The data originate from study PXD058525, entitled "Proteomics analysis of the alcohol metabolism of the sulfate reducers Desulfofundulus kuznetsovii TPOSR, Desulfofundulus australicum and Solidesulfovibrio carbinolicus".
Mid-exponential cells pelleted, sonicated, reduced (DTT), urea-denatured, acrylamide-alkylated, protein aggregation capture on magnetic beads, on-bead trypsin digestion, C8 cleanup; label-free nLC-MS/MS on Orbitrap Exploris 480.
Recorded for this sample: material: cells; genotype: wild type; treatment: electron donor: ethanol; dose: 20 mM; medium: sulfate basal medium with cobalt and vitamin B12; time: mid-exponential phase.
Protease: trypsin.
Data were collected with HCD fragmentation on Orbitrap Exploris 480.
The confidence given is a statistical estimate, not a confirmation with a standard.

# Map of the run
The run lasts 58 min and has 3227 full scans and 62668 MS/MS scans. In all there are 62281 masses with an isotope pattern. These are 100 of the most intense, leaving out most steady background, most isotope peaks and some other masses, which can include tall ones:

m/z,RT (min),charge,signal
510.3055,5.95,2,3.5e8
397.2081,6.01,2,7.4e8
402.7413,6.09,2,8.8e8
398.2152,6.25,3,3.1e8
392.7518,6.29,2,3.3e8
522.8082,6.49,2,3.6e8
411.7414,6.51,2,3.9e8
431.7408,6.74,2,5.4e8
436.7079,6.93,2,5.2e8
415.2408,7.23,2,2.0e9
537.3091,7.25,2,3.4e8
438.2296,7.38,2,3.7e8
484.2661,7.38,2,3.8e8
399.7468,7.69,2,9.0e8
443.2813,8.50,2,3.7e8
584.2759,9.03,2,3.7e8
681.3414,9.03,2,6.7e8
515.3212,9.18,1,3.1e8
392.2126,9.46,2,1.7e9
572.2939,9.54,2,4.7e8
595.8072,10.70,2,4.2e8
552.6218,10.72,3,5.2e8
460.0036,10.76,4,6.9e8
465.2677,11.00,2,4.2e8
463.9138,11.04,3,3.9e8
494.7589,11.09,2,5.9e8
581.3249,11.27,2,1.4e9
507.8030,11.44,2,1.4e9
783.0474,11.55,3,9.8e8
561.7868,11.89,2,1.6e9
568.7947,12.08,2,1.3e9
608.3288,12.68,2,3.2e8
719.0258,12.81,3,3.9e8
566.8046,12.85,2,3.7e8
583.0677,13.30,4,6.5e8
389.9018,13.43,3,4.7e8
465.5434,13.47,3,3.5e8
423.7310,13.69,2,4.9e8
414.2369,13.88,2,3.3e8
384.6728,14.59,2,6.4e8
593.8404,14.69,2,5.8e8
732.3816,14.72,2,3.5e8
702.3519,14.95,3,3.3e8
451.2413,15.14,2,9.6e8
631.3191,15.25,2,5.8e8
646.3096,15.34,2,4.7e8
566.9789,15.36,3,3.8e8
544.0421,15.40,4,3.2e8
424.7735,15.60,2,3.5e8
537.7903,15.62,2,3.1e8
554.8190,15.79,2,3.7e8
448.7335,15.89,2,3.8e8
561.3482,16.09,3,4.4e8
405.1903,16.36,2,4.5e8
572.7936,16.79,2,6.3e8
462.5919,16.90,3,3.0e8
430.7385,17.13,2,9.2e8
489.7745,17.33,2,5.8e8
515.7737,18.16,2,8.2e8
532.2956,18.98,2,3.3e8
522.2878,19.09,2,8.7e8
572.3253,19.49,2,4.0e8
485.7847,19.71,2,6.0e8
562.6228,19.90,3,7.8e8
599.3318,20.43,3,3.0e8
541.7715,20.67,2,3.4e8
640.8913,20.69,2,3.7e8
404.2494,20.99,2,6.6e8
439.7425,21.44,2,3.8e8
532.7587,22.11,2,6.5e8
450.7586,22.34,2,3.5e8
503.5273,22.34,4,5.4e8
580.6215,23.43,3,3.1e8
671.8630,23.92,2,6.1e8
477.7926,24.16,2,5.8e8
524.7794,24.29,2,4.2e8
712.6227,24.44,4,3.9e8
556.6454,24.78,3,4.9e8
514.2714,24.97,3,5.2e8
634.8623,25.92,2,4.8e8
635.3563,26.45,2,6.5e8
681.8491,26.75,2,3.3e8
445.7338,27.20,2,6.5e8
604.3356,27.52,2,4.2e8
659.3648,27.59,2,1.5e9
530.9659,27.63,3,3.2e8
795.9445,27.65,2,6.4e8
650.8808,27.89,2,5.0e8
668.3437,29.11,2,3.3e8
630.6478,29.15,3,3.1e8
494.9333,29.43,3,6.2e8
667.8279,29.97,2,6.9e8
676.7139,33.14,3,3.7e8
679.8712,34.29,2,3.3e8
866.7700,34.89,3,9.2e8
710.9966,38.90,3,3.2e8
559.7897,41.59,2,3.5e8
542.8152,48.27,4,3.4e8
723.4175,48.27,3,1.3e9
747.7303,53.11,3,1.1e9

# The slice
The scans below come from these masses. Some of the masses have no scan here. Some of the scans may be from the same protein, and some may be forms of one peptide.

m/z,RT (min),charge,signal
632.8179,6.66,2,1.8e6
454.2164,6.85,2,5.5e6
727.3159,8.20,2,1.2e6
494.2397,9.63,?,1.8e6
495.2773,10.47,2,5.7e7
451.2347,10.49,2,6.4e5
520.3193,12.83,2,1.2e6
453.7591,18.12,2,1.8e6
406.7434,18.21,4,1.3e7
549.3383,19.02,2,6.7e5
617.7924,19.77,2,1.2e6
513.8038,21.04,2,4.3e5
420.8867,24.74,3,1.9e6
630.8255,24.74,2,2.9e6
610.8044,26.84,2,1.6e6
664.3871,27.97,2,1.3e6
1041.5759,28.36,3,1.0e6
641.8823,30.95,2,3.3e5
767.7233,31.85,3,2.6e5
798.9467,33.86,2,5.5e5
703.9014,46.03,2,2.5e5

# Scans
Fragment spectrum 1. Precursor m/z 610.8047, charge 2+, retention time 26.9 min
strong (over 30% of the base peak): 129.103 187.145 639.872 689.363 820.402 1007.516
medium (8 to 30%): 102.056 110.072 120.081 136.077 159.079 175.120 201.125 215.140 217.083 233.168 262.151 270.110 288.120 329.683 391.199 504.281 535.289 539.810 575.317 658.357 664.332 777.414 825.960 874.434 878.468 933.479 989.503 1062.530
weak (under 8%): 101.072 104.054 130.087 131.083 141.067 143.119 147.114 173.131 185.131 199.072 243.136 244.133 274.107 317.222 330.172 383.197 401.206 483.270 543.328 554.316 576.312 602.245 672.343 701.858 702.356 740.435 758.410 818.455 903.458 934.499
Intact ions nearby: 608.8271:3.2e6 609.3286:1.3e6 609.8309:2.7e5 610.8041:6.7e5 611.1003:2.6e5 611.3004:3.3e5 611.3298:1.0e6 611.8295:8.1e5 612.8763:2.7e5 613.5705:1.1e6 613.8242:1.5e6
Peak annotations:
- y1 +R, 175.12
- y2 +S, 262.15
- y3 +E, 391.20
- y4 +L, 504.28
- y5 +A, 575.32
- y6 +N, 689.36
- y7 +M, 820.40
- y8 +L, 933.48
- y9 +E, 1062.53
- b2 +AS, 159.08
- b3 +E, 288.12
- b4 +L, 401.21
- y6-NH3, 672.34
- b2-H2O, 141.07
- b3-H2O, 270.11
- b4-H2O, 383.20
- a2, 131.08
- imm E, 102.06
- imm M, 104.05
Assignment: ASELMNALESR
P(correct): 99%
Other possibilities: none close
From: SPOR domain-containing protein (C3Y92_11085, A0A4P6HKQ4, Solidesulfovibrio carbinolicus)
Looks chimeric with: TIETIESMGLK, 2+, precursor 611.33. Ions: y1 147.11, b2 215.14, y3 317.22, y6 664.33, y8 878.47, y9 1007.52

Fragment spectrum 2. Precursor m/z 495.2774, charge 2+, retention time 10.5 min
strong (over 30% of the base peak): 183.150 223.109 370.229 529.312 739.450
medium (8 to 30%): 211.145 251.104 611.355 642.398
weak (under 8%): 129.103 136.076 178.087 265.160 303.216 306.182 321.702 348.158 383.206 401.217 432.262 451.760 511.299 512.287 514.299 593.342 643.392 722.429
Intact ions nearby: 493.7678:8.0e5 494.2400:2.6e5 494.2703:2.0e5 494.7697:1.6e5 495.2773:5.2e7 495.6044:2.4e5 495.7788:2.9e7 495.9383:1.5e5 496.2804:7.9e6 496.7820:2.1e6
Peak annotations:
- y2 +RK, 303.22
- y3 +E, 432.26
- y4 +P, 529.31
- y4++, 265.16
- y5 +L, 642.40
- y5++, 321.70
- y6 +P, 739.45
- y6++, 370.23
- y7++ +Y, 451.76
- b2 +SY, 251.10
- b3 +P, 348.16
- y1-H2O, 129.10
- y4-H2O, 511.30
- y4-NH3, 512.29
- y6-NH3, 722.43
- a2, 223.11
- internal-PL-CO, 183.15
- internal-PL, 211.15
- internal-PER, 383.21
- internal-PLPER, 593.34
- imm Y, 136.08
Assignment: SYPLPERK
P(correct): 99%
Other possibilities: none close
From: Uncharacterized protein (C3Y92_12015, A0A4P6HL55, Solidesulfovibrio carbinolicus)

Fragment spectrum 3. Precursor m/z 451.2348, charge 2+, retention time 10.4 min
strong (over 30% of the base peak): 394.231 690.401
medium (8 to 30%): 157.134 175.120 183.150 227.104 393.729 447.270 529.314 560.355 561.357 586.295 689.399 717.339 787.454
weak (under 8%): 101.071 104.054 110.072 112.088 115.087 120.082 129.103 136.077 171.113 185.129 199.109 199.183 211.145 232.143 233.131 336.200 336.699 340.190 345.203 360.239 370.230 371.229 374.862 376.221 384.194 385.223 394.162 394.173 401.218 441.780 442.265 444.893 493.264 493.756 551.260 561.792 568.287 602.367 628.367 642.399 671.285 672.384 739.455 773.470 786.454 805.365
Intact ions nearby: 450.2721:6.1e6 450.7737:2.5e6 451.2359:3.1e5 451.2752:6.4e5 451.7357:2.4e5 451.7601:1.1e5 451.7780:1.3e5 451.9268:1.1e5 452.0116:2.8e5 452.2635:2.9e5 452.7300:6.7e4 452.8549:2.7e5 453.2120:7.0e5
Peak annotations:
- y1 +R, 175.12
- y3 +PE, 401.22
- y5 +GQ, 586.30
- y6 +M, 717.34
- b2 +AI, 185.13
- y3-NH3, 384.19
- y5-H2O, 568.29
- a2, 157.13
- imm Q, 101.07
- imm M, 104.05
- imm R-NH3, 112.09
Assignment: AIMGQPER
P(correct): 95%
Other possibilities: none close
From: CBS domain-containing protein (C3Y92_19730, A0A4P6HPW5, Solidesulfovibrio carbinolicus)
Looks chimeric with: LPELSGKR, 2+, precursor 450.27. Ions: b2 211.15, b3 340.19, y3 360.24, y4 447.27, y5 560.36, y6 689.40, y7 786.45

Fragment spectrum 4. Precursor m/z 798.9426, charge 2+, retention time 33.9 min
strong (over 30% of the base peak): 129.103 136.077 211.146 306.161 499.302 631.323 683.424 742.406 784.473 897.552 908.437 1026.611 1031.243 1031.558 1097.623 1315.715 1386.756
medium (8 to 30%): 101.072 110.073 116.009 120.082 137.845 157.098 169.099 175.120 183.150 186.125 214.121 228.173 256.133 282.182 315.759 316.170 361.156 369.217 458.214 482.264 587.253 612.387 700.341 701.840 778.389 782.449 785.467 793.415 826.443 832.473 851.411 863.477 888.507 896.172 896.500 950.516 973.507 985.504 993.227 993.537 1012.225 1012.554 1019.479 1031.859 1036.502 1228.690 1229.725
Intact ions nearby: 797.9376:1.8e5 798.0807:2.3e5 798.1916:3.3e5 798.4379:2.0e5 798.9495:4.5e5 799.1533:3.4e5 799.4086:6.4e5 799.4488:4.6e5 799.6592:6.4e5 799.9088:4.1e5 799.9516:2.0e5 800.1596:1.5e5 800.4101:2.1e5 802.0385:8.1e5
Peak annotations:
- y1 +R, 175.12
- y5, 499.30
- y6 +L, 612.39
- y7 +A, 683.42
- y8 +T, 784.47
- y9 +L, 897.55
- y10 +E, 1026.61
- y11 +A, 1097.62
- y12 +M, 1228.69
- y13 +S, 1315.72
- y14 +A, 1386.76
- y15++ +P, 742.41
- b2 +IP, 211.15
- b3 +A, 282.18
- b4 +S, 369.22
- b7 +MAE, 700.34
- b10 +LTA, 985.50
- a2, 183.15
- internal-GV-CO, 129.10
- internal-GV, 157.10
- internal-PA, 169.10
- internal-PAS, 256.13
- internal-ASMA, 361.16
- internal-PASMA, 458.21
- internal-PASMAE, 587.25
Assignment: IPASMAELTALPGVAR
P(correct): 90%
Other possibilities: none close
From: Endonuclease III (nth, A0A4P6HKK5, Solidesulfovibrio carbinolicus)

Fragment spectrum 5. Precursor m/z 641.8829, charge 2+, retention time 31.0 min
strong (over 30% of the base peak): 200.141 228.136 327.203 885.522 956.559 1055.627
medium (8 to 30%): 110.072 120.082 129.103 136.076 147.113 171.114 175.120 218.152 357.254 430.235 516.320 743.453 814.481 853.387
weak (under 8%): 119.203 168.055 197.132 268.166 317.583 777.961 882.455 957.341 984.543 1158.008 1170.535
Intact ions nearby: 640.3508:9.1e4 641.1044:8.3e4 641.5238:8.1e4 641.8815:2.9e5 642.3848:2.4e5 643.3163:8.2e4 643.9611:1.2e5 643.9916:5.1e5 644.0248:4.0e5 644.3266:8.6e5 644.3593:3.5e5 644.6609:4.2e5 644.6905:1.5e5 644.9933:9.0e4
Peak annotations:
- y1 +R, 175.12
- y4 +LVE, 516.32
- y6 +NI, 743.45
- y7 +A, 814.48
- y8 +A, 885.52
- y9 +A, 956.56
- y10 +V, 1055.63
- b2 +NL, 228.14
- b3 +V, 327.20
- a2, 200.14
- internal-VA, 171.11
Assignment: NLVAAANILVER
P(correct): 99%
Other possibilities: none close
From: Endonuclease III (nth, A0A4P6HKK5, Solidesulfovibrio carbinolicus)

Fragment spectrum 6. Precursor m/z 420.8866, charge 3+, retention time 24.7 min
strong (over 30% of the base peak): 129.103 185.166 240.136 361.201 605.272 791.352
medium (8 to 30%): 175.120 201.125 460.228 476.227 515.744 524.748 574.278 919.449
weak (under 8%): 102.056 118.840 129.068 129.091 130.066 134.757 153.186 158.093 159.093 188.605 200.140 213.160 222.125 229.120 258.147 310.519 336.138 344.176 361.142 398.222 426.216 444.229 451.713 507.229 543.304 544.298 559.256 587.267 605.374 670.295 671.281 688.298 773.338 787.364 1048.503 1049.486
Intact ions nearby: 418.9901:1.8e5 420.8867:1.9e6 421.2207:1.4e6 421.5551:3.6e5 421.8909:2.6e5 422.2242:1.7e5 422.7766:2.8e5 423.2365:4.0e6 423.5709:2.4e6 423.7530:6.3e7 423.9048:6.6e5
Peak annotations:
- y1 +R, 175.12
- y2 +W, 361.20
- y3 +D, 476.23
- y4 +E, 605.27
- y5 +W, 791.35
- y6 +K, 919.45
- y6++, 460.23
- y7++ +E, 524.75
- y8++ +V, 574.28
- b2 +LV, 213.16
- y1-NH3, 158.09
- y2-NH3, 344.18
- y5-H2O, 773.34
- y6-NH3++, 451.71
- y7-H2O++, 515.74
- a2, 185.17
- internal-VE-CO, 201.13
- internal-VE, 229.12
- internal-EK-H2O, 240.14
- internal-EK, 258.15
- internal-EKW-H2O, 426.22
- internal-EKW, 444.23
- internal-KWED, 559.26
- imm E, 102.06
- imm W, 159.09
Assignment: LVEKWEDWR
P(correct): 99%
Other possibilities: none close
From: dITP/XTP pyrophosphatase (C3Y92_01530, A0A4P6HFV0, Solidesulfovibrio carbinolicus)

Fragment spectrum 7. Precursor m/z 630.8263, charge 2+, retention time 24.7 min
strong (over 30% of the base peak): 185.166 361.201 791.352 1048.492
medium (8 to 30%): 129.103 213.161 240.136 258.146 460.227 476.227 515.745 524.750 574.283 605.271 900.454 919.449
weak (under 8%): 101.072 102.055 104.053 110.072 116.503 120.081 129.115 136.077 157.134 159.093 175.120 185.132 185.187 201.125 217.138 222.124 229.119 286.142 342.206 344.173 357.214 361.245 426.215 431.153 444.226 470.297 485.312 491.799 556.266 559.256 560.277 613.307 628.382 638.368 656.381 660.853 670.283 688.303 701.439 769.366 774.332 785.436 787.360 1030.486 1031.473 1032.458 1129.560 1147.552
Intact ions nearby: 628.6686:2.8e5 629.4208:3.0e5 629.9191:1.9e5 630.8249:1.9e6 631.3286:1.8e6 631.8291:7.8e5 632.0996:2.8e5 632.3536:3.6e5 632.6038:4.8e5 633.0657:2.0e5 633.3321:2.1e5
Same neutral mass as scan 6, at another charge and at about the same time. Shared peaks include scan 6's y2, y3, y4, y5, y6, y6++, y7++ and y8++.
Peak annotations:
- y1 +R, 175.12
- y2 +W, 361.20
- y3 +D, 476.23
- y4 +E, 605.27
- y5 +W, 791.35
- y6 +K, 919.45
- y6++, 460.23
- y7 +E, 1048.49
- y7++, 524.75
- y8 +V, 1147.55
- y8++, 574.28
- b2 +LV, 213.16
- b3 +E, 342.21
- b4 +K, 470.30
- b5 +W, 656.38
- b7 +ED, 900.45
- y2-NH3, 344.17
- y5-NH3, 774.33
- y7-H2O, 1030.49
- y7-NH3, 1031.47
- y7-H2O++, 515.75
- y8-H2O, 1129.56
- b5-H2O, 638.37
- a2, 185.17
- a5, 628.38
- internal-VE-CO, 201.13
- internal-VE, 229.12
- internal-EK-H2O, 240.14
- internal-EK, 258.15
- internal-VEK, 357.21
- internal-EKW-H2O, 426.22
- internal-EKW, 444.23
- internal-KWED, 559.26
- imm E, 102.06
- imm R, 129.12
- imm W, 159.09
Assignment: LVEKWEDWR
P(correct): 99%
Other possibilities: none close
From: dITP/XTP pyrophosphatase (C3Y92_01530, A0A4P6HFV0, Solidesulfovibrio carbinolicus)

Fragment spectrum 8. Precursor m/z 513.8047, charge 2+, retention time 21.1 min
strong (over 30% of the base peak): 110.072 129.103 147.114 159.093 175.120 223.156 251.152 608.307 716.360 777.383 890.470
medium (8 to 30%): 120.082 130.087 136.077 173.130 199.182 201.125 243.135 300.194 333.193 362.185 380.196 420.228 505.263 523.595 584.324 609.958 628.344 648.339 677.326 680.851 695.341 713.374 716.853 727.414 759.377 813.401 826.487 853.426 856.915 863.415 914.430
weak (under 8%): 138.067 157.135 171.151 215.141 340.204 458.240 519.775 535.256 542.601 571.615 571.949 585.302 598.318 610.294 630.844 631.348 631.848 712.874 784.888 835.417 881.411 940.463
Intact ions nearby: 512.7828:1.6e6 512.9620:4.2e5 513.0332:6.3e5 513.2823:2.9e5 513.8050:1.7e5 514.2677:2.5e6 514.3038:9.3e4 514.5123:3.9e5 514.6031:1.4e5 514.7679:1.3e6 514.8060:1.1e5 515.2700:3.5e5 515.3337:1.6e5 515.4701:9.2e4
Peak annotations:
- y1 +R, 175.12
- y4 +PGE, 458.24
- y6 +IG, 628.34
- y7 +V, 727.41
- y8 +V, 826.49
- b2 +SL, 201.13
- b3 +V, 300.19
- a2, 173.13
Assignment: SLVVIGPGER
P(correct): 90%
Other possibilities: none close
From: MBL fold metallo-hydrolase (C3Y92_06975, A0A4P6HIL1, Solidesulfovibrio carbinolicus)
Looks chimeric with: HLELDSWK, 2+, precursor 514.27. Ions: y1 147.11, b2 251.15, y2 333.19, b3 380.20, y3 420.23, y4 535.26, b5 608.31, y5 648.34, b6 695.34, y6 777.38, y7 890.47

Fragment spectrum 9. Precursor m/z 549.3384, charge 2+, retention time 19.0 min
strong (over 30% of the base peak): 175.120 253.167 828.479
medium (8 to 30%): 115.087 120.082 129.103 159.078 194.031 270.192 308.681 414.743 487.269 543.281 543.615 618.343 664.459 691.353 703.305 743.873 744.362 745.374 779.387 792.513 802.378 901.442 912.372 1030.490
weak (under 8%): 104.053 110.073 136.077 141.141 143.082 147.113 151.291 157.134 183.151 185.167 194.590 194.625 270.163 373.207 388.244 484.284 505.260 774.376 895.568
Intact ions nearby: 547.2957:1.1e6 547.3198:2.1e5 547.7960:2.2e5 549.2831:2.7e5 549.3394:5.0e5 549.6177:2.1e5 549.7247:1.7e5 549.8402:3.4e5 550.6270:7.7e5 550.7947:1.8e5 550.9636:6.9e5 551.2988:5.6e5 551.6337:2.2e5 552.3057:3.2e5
Peak annotations:
- y1 +R, 175.12
- y4 +AQM, 505.26
- y5 +L, 618.34
- y7 +PI, 828.48
- y7++, 414.74
- b2 +LR, 270.19
- b6, 664.46
- b7 +Q, 792.51
- y8-NH3++, 484.28
- b2-NH3, 253.17
- b7-NH3++, 388.24
- imm M, 104.05
Assignment: LRPILAQMR
P(correct): 99%
Other possibilities: none close
From: Uncharacterized protein (C3Y92_20435, A0A4V0YRF7, Solidesulfovibrio carbinolicus)

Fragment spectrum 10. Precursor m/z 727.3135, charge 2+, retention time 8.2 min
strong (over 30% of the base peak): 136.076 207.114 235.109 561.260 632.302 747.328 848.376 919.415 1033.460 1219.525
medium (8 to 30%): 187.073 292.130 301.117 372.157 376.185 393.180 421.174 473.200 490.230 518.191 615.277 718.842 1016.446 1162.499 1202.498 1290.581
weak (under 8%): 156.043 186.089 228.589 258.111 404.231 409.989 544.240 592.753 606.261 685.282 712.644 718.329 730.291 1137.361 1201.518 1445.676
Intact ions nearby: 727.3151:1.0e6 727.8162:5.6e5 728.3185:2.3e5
Peak annotations:
- y3 +NDK, 376.19
- y4 +N, 490.23
- y5 +A, 561.26
- y6 +A, 632.30
- y7 +D, 747.33
- y8 +T, 848.38
- y9 +A, 919.42
- y10 +N, 1033.46
- y11 +E, 1162.50
- y12 +G, 1219.53
- b2 +YA, 235.11
- b3 +G, 292.13
- b4 +E, 421.17
- b6 +NA, 606.26
- y4-NH3, 473.20
- y5-NH3, 544.24
- y6-NH3, 615.28
- y12-H2O, 1201.52
- y12-NH3, 1202.50
- b5-NH3, 518.19
- a2, 207.11
- a4, 393.18
- internal-NA, 186.09
- internal-GE, 187.07
- internal-AGE, 258.11
- internal-GEN, 301.12
- imm Y, 136.08
Assignment: YAGENATDAANNDK
P(correct): 90%
Other possibilities: none close
From: dITP/XTP pyrophosphatase (C3Y92_01530, A0A4P6HFV0, Solidesulfovibrio carbinolicus)

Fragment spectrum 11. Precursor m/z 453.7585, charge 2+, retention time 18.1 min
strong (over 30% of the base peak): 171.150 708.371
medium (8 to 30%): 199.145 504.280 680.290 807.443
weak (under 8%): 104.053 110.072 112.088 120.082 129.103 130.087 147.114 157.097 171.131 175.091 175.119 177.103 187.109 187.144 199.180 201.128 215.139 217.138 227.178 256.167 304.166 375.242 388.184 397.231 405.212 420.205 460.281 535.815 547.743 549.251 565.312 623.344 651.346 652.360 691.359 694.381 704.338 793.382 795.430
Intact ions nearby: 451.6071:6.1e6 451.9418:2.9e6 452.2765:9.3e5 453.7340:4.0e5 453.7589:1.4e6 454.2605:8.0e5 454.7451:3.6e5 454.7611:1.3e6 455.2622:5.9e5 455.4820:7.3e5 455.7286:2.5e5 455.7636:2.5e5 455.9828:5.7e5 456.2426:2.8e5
Peak annotations:
- y1 +R, 175.12
- y2 +E, 304.17
- y3 +T, 405.21
- y4 +V, 504.28
- y5 +F, 651.35
- y6 +G, 708.37
- y7 +V, 807.44
- b2 +VV, 199.15
- b3 +G, 256.17
- y3-NH3, 388.18
- a2, 171.15
- internal-VG-CO, 129.10
- internal-VG, 157.10
- imm R-NH3, 112.09
- imm F, 120.08
Assignment: VVGFVTER
P(correct): 99%
Other possibilities: none close
From: CBS domain-containing protein (C3Y92_19730, A0A4P6HPW5, Solidesulfovibrio carbinolicus)

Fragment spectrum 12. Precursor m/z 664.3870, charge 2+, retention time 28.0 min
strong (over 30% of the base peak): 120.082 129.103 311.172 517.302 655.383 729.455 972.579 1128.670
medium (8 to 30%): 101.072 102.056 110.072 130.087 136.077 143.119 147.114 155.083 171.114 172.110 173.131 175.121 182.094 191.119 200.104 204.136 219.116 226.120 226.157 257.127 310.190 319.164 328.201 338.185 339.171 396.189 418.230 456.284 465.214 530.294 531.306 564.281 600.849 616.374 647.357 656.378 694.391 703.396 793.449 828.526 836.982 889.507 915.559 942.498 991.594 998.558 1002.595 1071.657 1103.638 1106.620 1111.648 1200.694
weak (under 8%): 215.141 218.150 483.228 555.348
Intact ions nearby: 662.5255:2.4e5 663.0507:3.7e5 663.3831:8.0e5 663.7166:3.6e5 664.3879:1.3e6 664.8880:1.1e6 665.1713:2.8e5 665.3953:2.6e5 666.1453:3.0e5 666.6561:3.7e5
Peak annotations:
- y1 +K, 147.11
- y2 +G, 204.14
- y3 +D, 319.16
- y4 +V, 418.23
- y5 +V, 517.30
- y6 +V, 616.37
- y7 +L, 729.46
- y8 +V, 828.53
- y9 +S, 915.56
- y10 +G, 972.58
- y11 +V, 1071.66
- y12 +G, 1128.67
- b2 +QA, 200.10
- b3 +G, 257.13
- y1-H2O, 129.10
- y1-NH3, 130.09
- y12-NH3, 1111.65
- b2-H2O, 182.09
- b4-H2O, 338.19
- b4-NH3, 339.17
- b5-NH3, 396.19
- b6-NH3, 483.23
- b8-H2O, 694.39
- b11-H2O, 991.59
- b12-H2O, 1106.62
- a1, 101.07
- a2, 172.11
- precursor-H2O++, 655.38
Assignment: QAGVGSVLVVVDGK
P(correct): 99%
Other possibilities: none close
From: CBS domain-containing protein (C3Y92_19730, A0A4P6HPW5, Solidesulfovibrio carbinolicus)

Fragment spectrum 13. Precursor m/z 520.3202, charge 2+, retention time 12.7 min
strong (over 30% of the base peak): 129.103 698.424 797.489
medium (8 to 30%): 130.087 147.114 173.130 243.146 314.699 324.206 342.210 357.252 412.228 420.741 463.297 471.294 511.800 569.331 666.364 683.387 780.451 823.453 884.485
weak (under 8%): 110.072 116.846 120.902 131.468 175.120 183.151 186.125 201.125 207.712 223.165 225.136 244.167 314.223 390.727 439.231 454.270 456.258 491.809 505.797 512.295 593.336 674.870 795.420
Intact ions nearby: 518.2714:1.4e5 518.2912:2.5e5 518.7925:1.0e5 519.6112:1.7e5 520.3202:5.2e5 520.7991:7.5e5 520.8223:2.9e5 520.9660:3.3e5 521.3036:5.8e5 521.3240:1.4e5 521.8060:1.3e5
Peak annotations:
- y1 +K, 147.11
- y3 +PL, 357.25
- y4 +N, 471.29
- y6 +NI, 698.42
- y7 +V, 797.49
- y8++ +K, 463.30
- y9++ +G, 491.81
- b3 +GGK, 243.15
- b5 +VN, 456.26
- b7 +IN, 683.39
- b8++ +P, 390.73
- y1-H2O, 129.10
- y1-NH3, 130.09
- y4-NH3, 454.27
- b3-H2O, 225.14
- b4-H2O, 324.21
- b5-NH3, 439.23
- b7-NH3, 666.36
- precursor-NH3++, 511.80
- internal-GK, 186.13
Assignment: GGKVNINPLK
P(correct): 99%
Other possibilities: none close
From: Uncharacterized protein (C3Y92_12015, A0A4P6HL55, Solidesulfovibrio carbinolicus)

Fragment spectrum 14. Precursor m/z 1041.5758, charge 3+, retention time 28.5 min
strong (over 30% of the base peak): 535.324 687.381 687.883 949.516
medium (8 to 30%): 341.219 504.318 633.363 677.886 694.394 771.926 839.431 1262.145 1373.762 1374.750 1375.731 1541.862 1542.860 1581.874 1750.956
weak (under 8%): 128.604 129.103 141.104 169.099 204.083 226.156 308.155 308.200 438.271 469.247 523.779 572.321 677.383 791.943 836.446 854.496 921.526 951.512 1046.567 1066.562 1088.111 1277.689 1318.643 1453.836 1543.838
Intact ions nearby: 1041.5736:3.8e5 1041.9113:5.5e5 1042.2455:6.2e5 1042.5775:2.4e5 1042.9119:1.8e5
Peak annotations:
- y3 +PPK, 341.22
- y4 +P, 438.27
- y5 +P, 535.32
- y8 +GYV, 854.50
- y10 +PD, 1066.56
- y13 +PPL, 1373.76
- y13++, 687.38
- y15 +PA, 1541.86
- b2 +AP, 169.10
- b9, 836.45
- b10 +I, 949.52
- b11 +P, 1046.57
- b11++, 523.78
- b12++ +P, 572.32
- b14++ +PI, 677.38
- b16 +VE, 1581.87
- y1-H2O, 129.10
- y2-H2O, 226.16
- y9-H2O, 951.51
- a2, 141.10
- a10, 921.53
- internal-IPP, 308.20
- internal-PPPIV, 504.32
- internal-PPPIVE, 633.36
- b14++ isotope, 677.89
- y13++ isotope, 687.88
Assignment: APSPKPSGNIPPPIVEPAPPLPDGYVPPPPK
P(correct): 90%
Other possibilities: none close
From: SPOR domain-containing protein (C3Y92_11085, A0A4P6HKQ4, Solidesulfovibrio carbinolicus)

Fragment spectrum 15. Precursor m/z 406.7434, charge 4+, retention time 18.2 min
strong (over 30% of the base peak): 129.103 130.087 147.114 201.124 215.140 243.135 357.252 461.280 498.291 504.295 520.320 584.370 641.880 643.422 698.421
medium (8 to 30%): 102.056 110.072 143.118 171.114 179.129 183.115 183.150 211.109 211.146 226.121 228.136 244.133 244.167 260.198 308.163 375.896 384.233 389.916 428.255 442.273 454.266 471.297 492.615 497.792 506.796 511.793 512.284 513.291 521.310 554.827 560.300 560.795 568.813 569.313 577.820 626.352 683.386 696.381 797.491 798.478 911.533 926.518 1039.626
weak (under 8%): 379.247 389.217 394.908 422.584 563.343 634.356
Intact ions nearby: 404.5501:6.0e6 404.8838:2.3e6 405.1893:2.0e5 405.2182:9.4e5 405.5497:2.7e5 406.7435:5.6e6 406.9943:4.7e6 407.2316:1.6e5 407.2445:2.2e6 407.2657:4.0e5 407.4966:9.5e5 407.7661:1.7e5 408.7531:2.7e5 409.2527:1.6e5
Compared with scan 13, the neutral mass is about 584.32 Da heavier. The peaks in common include that scan's y1, y3, y4, y6 and y7.
Peak annotations:
- y1 +K, 147.11
- y2 +L, 260.20
- y3 +P, 357.25
- y3++, 179.13
- y4 +N, 471.30
- y6 +NI, 698.42
- y7 +V, 797.49
- y10 +GGK, 1039.63
- y10++, 520.32
- y11+++ +K, 389.92
- y12++ +D, 641.88
- y12+++, 428.26
- y13+++ +V, 461.28
- y14+++ +E, 504.30
- b2 +LE, 243.14
- b12++, 634.36
- y1-H2O, 129.10
- y1-NH3, 130.09
- y4-NH3, 454.27
- b10-H2O++, 511.79
- b10-NH3++, 512.28
- a2, 215.14
- internal-PL-CO, 183.15
- internal-PL, 211.15
- internal-NI, 228.14
- internal-DK, 244.13
- imm E, 102.06
Assignment: LEVDKGGKVNINPLK
P(correct): 99%
Other possibilities: none close
From: Uncharacterized protein (C3Y92_12015, A0A4P6HL55, Solidesulfovibrio carbinolicus)

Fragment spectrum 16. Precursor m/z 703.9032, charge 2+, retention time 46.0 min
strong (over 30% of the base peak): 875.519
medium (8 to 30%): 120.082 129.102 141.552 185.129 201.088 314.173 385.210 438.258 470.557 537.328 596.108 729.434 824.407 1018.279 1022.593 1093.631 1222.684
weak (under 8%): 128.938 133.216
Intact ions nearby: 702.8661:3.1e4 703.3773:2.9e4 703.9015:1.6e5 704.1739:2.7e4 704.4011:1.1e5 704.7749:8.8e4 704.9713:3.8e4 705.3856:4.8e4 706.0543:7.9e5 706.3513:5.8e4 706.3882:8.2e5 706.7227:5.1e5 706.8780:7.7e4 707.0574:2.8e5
Peak annotations:
- y7, 875.52
- y7++, 438.26
- y8 +F, 1022.59
- y9 +A, 1093.63
- y10 +E, 1222.68
- b2 +LA, 185.13
- b3 +E, 314.17
- b4 +A, 385.21
- internal-AE, 201.09
- imm F, 120.08
Assignment: LAEAFPFFVLPR
P(correct): 90%
Other possibilities: none close
From: Uncharacterized protein (C3Y92_20435, A0A4V0YRF7, Solidesulfovibrio carbinolicus)

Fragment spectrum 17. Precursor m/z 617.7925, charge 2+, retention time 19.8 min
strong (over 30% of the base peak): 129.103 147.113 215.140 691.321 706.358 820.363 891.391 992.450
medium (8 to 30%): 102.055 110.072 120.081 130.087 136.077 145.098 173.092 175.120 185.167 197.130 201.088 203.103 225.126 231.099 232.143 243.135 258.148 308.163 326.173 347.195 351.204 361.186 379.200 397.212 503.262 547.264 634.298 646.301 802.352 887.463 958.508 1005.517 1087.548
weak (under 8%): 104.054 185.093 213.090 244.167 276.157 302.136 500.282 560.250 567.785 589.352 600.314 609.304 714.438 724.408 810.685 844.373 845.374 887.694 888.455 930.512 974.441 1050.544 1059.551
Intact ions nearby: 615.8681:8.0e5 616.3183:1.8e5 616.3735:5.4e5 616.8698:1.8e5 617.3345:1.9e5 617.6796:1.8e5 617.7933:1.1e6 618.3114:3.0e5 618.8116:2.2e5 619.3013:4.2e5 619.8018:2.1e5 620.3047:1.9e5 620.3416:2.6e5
Peak annotations:
- y1 +R, 175.12
- y2 +G, 232.14
- y3 +E, 361.19
- y4 +W, 547.26
- y5 +S, 634.30
- y6 +G, 691.32
- y7 +E, 820.36
- y9 +TA, 992.45
- b2 +EL, 243.14
- y7-H2O, 802.35
- y9-H2O, 974.44
- b2-H2O, 225.13
- b3-H2O, 326.17
- b4-H2O, 397.21
- a1, 102.06
- a2, 215.14
- internal-TA-CO, 145.10
- internal-TA, 173.09
- internal-AE, 201.09
- internal-TAE, 302.14
Assignment: ELTAEGSWEGR
P(correct): 99%
Other possibilities: none close
From: dITP/XTP pyrophosphatase (C3Y92_01530, A0A4P6HFV0, Solidesulfovibrio carbinolicus)

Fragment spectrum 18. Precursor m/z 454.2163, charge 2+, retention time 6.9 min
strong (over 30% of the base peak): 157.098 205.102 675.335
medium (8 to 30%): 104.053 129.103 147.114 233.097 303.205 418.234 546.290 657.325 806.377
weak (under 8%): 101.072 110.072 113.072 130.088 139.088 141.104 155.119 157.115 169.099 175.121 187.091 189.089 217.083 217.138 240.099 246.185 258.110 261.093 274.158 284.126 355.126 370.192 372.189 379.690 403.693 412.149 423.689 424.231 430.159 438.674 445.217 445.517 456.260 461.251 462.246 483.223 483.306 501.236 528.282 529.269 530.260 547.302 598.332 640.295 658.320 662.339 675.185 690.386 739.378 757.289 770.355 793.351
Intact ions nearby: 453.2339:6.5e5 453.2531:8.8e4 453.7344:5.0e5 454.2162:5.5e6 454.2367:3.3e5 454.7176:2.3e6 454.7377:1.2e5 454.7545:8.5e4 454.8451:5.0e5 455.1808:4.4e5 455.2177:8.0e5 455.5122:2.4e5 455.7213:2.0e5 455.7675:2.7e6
Peak annotations:
- y1 +K, 147.11
- y2 +V, 246.19
- y3 +G, 303.21
- y4 +D, 418.23
- y5 +Q, 546.29
- y6 +E, 675.34
- y7 +M, 806.38
- y7++, 403.69
- b2 +TM, 233.10
- y1-H2O, 129.10
- y1-NH3, 130.09
- y5-H2O, 528.28
- y5-NH3, 529.27
- y6-H2O, 657.33
- a2, 205.10
- internal-GV, 157.10
- internal-EQ-H2O, 240.10
- internal-EQ, 258.11
- internal-ME, 261.09
- internal-EQDG, 430.16
- imm Q, 101.07
- imm M, 104.05
Assignment: TMEQDGVK
P(correct): 99%
Other possibilities: none close
From: Uncharacterized protein (C3Y92_12015, A0A4P6HL55, Solidesulfovibrio carbinolicus)

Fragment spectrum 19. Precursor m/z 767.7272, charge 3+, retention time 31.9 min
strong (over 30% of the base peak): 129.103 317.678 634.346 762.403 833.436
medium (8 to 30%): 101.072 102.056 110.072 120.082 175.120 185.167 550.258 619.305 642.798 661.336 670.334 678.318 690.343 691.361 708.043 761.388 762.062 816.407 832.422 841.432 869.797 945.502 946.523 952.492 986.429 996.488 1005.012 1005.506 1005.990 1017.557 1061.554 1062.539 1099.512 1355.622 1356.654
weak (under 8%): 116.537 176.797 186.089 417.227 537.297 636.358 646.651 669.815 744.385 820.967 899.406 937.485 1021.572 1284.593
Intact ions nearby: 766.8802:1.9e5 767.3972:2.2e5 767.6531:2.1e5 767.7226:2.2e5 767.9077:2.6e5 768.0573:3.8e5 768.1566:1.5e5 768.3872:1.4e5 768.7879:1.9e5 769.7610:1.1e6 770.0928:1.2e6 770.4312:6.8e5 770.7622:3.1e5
Peak annotations:
- y1 +R, 175.12
- y4 +PHQ, 537.30
- y5 +P, 634.35
- y5++, 317.68
- y6 +Q, 762.40
- y7 +A, 833.44
- y7++, 417.23
- y8 +L, 946.52
- y9 +A, 1017.56
- y18++, 1005.51
- b9, 986.43
- b10 +L, 1099.51
- b10++, 550.26
- b12 +GQ, 1284.59
- b12++, 642.80
- b13 +A, 1355.62
- b13++, 678.32
- y7-NH3, 816.41
- internal-GQ, 186.09
- imm Q, 101.07
- imm E, 102.06
- imm H, 110.07
- imm F, 120.08
Assignment: SFGDHLEAELGQALAQPPHQR
P(correct): 90%
Other possibilities: none close
From: Uncharacterized protein (C3Y92_20435, A0A4V0YRF7, Solidesulfovibrio carbinolicus)

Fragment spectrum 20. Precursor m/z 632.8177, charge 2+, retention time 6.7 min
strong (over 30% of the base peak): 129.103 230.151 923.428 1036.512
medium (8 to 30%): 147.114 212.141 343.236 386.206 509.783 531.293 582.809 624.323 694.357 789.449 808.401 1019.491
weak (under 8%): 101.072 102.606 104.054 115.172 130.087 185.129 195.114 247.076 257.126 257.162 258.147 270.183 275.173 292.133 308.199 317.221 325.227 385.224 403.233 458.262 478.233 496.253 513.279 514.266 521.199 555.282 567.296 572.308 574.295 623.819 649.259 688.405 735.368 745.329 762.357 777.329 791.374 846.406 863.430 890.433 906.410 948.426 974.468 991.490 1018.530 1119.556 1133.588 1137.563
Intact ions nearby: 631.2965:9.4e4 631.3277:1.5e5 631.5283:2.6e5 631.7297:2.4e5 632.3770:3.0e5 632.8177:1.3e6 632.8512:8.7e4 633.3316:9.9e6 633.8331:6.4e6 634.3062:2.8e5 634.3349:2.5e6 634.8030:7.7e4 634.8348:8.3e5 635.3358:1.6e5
Peak annotations:
- y1 +K, 147.11
- y3 +GL, 317.22
- y6 +KQD, 688.41
- y7 +T, 789.45
- y9++ +TQ, 509.78
- y10 +D, 1133.59
- y10++, 567.30
- b2 +MD, 247.08
- b8, 948.43
- y1-H2O, 129.10
- y1-NH3, 130.09
- precursor-H2O++, 623.82
- imm Q, 101.07
- imm M, 104.05
Assignment: MDTQTKQDGLK
P(correct): 90%
Other possibilities: none close
From: dITP/XTP pyrophosphatase (C3Y92_01530, A0A4P6HFV0, Solidesulfovibrio carbinolicus)

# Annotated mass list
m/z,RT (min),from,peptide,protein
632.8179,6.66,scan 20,MDTQTKQDGLK,dITP/XTP pyrophosphatase (A0A4P6HFV0)
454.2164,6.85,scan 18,TMEQDGVK,Uncharacterized protein (A0A4P6HL55)
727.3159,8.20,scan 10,YAGENATDAANNDK,dITP/XTP pyrophosphatase (A0A4P6HFV0)
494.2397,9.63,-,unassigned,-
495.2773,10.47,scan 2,SYPLPERK,Uncharacterized protein (A0A4P6HL55)
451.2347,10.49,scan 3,AIMGQPER,CBS domain-containing protein (A0A4P6HPW5)
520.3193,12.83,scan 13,GGKVNINPLK,Uncharacterized protein (A0A4P6HL55)
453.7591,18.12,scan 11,VVGFVTER,CBS domain-containing protein (A0A4P6HPW5)
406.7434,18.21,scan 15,LEVDKGGKVNINPLK,Uncharacterized protein (A0A4P6HL55)
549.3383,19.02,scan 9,LRPILAQMR,Uncharacterized protein (A0A4V0YRF7)
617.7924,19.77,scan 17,ELTAEGSWEGR,dITP/XTP pyrophosphatase (A0A4P6HFV0)
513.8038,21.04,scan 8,SLVVIGPGER,MBL fold metallo-hydrolase (A0A4P6HIL1)
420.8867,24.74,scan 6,LVEKWEDWR,dITP/XTP pyrophosphatase (A0A4P6HFV0)
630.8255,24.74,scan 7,LVEKWEDWR,dITP/XTP pyrophosphatase (A0A4P6HFV0)
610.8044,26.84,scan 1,ASELMNALESR,SPOR domain-containing protein (A0A4P6HKQ4)
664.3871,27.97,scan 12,QAGVGSVLVVVDGK,CBS domain-containing protein (A0A4P6HPW5)
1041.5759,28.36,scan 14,APSPKPSGNIPPPIVEPAPPLPDGYVPPPPK,SPOR domain-containing protein (A0A4P6HKQ4)
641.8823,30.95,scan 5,NLVAAANILVER,nth
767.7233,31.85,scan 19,SFGDHLEAELGQALAQPPHQR,Uncharacterized protein (A0A4V0YRF7)
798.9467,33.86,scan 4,IPASMAELTALPGVAR,nth
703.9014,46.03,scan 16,LAEAFPFFVLPR,Uncharacterized protein (A0A4V0YRF7)

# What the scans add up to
- Scans 1 and 14: 2 peptides of SPOR domain-containing protein (C3Y92_11085, A0A4P6HKQ4, Solidesulfovibrio carbinolicus). These scans cover residues 201-211 and 287-317 of its 321 residues.
- Scans 2, 13, 15 and 18: 4 peptides of Uncharacterized protein (C3Y92_12015, A0A4P6HL55, Solidesulfovibrio carbinolicus). These scans cover residues 25-32, 36-43 and 57-71 of its 80 residues.
- Scans 3, 11 and 12: 3 peptides of CBS domain-containing protein (C3Y92_19730, A0A4P6HPW5, Solidesulfovibrio carbinolicus). These scans cover residues 45-52, 160-173 and 186-193 of its 256 residues.
- Scans 4 and 5: 2 peptides of Endonuclease III (nth, A0A4P6HKK5, Solidesulfovibrio carbinolicus). These scans cover residues 90-101 and 106-121 of its 211 residues.
- Scans 6, 7, 10, 17 and 20: 4 peptides of dITP/XTP pyrophosphatase (C3Y92_01530, A0A4P6HFV0, Solidesulfovibrio carbinolicus). These scans cover residues 1-11, 97-110, 140-150 and 197-205 of its 208 residues.
- Scans 9, 16 and 19: 3 peptides of Uncharacterized protein (C3Y92_20435, A0A4V0YRF7, Solidesulfovibrio carbinolicus). These scans cover residues 183-191, 193-213 and 220-231 of its 666 residues.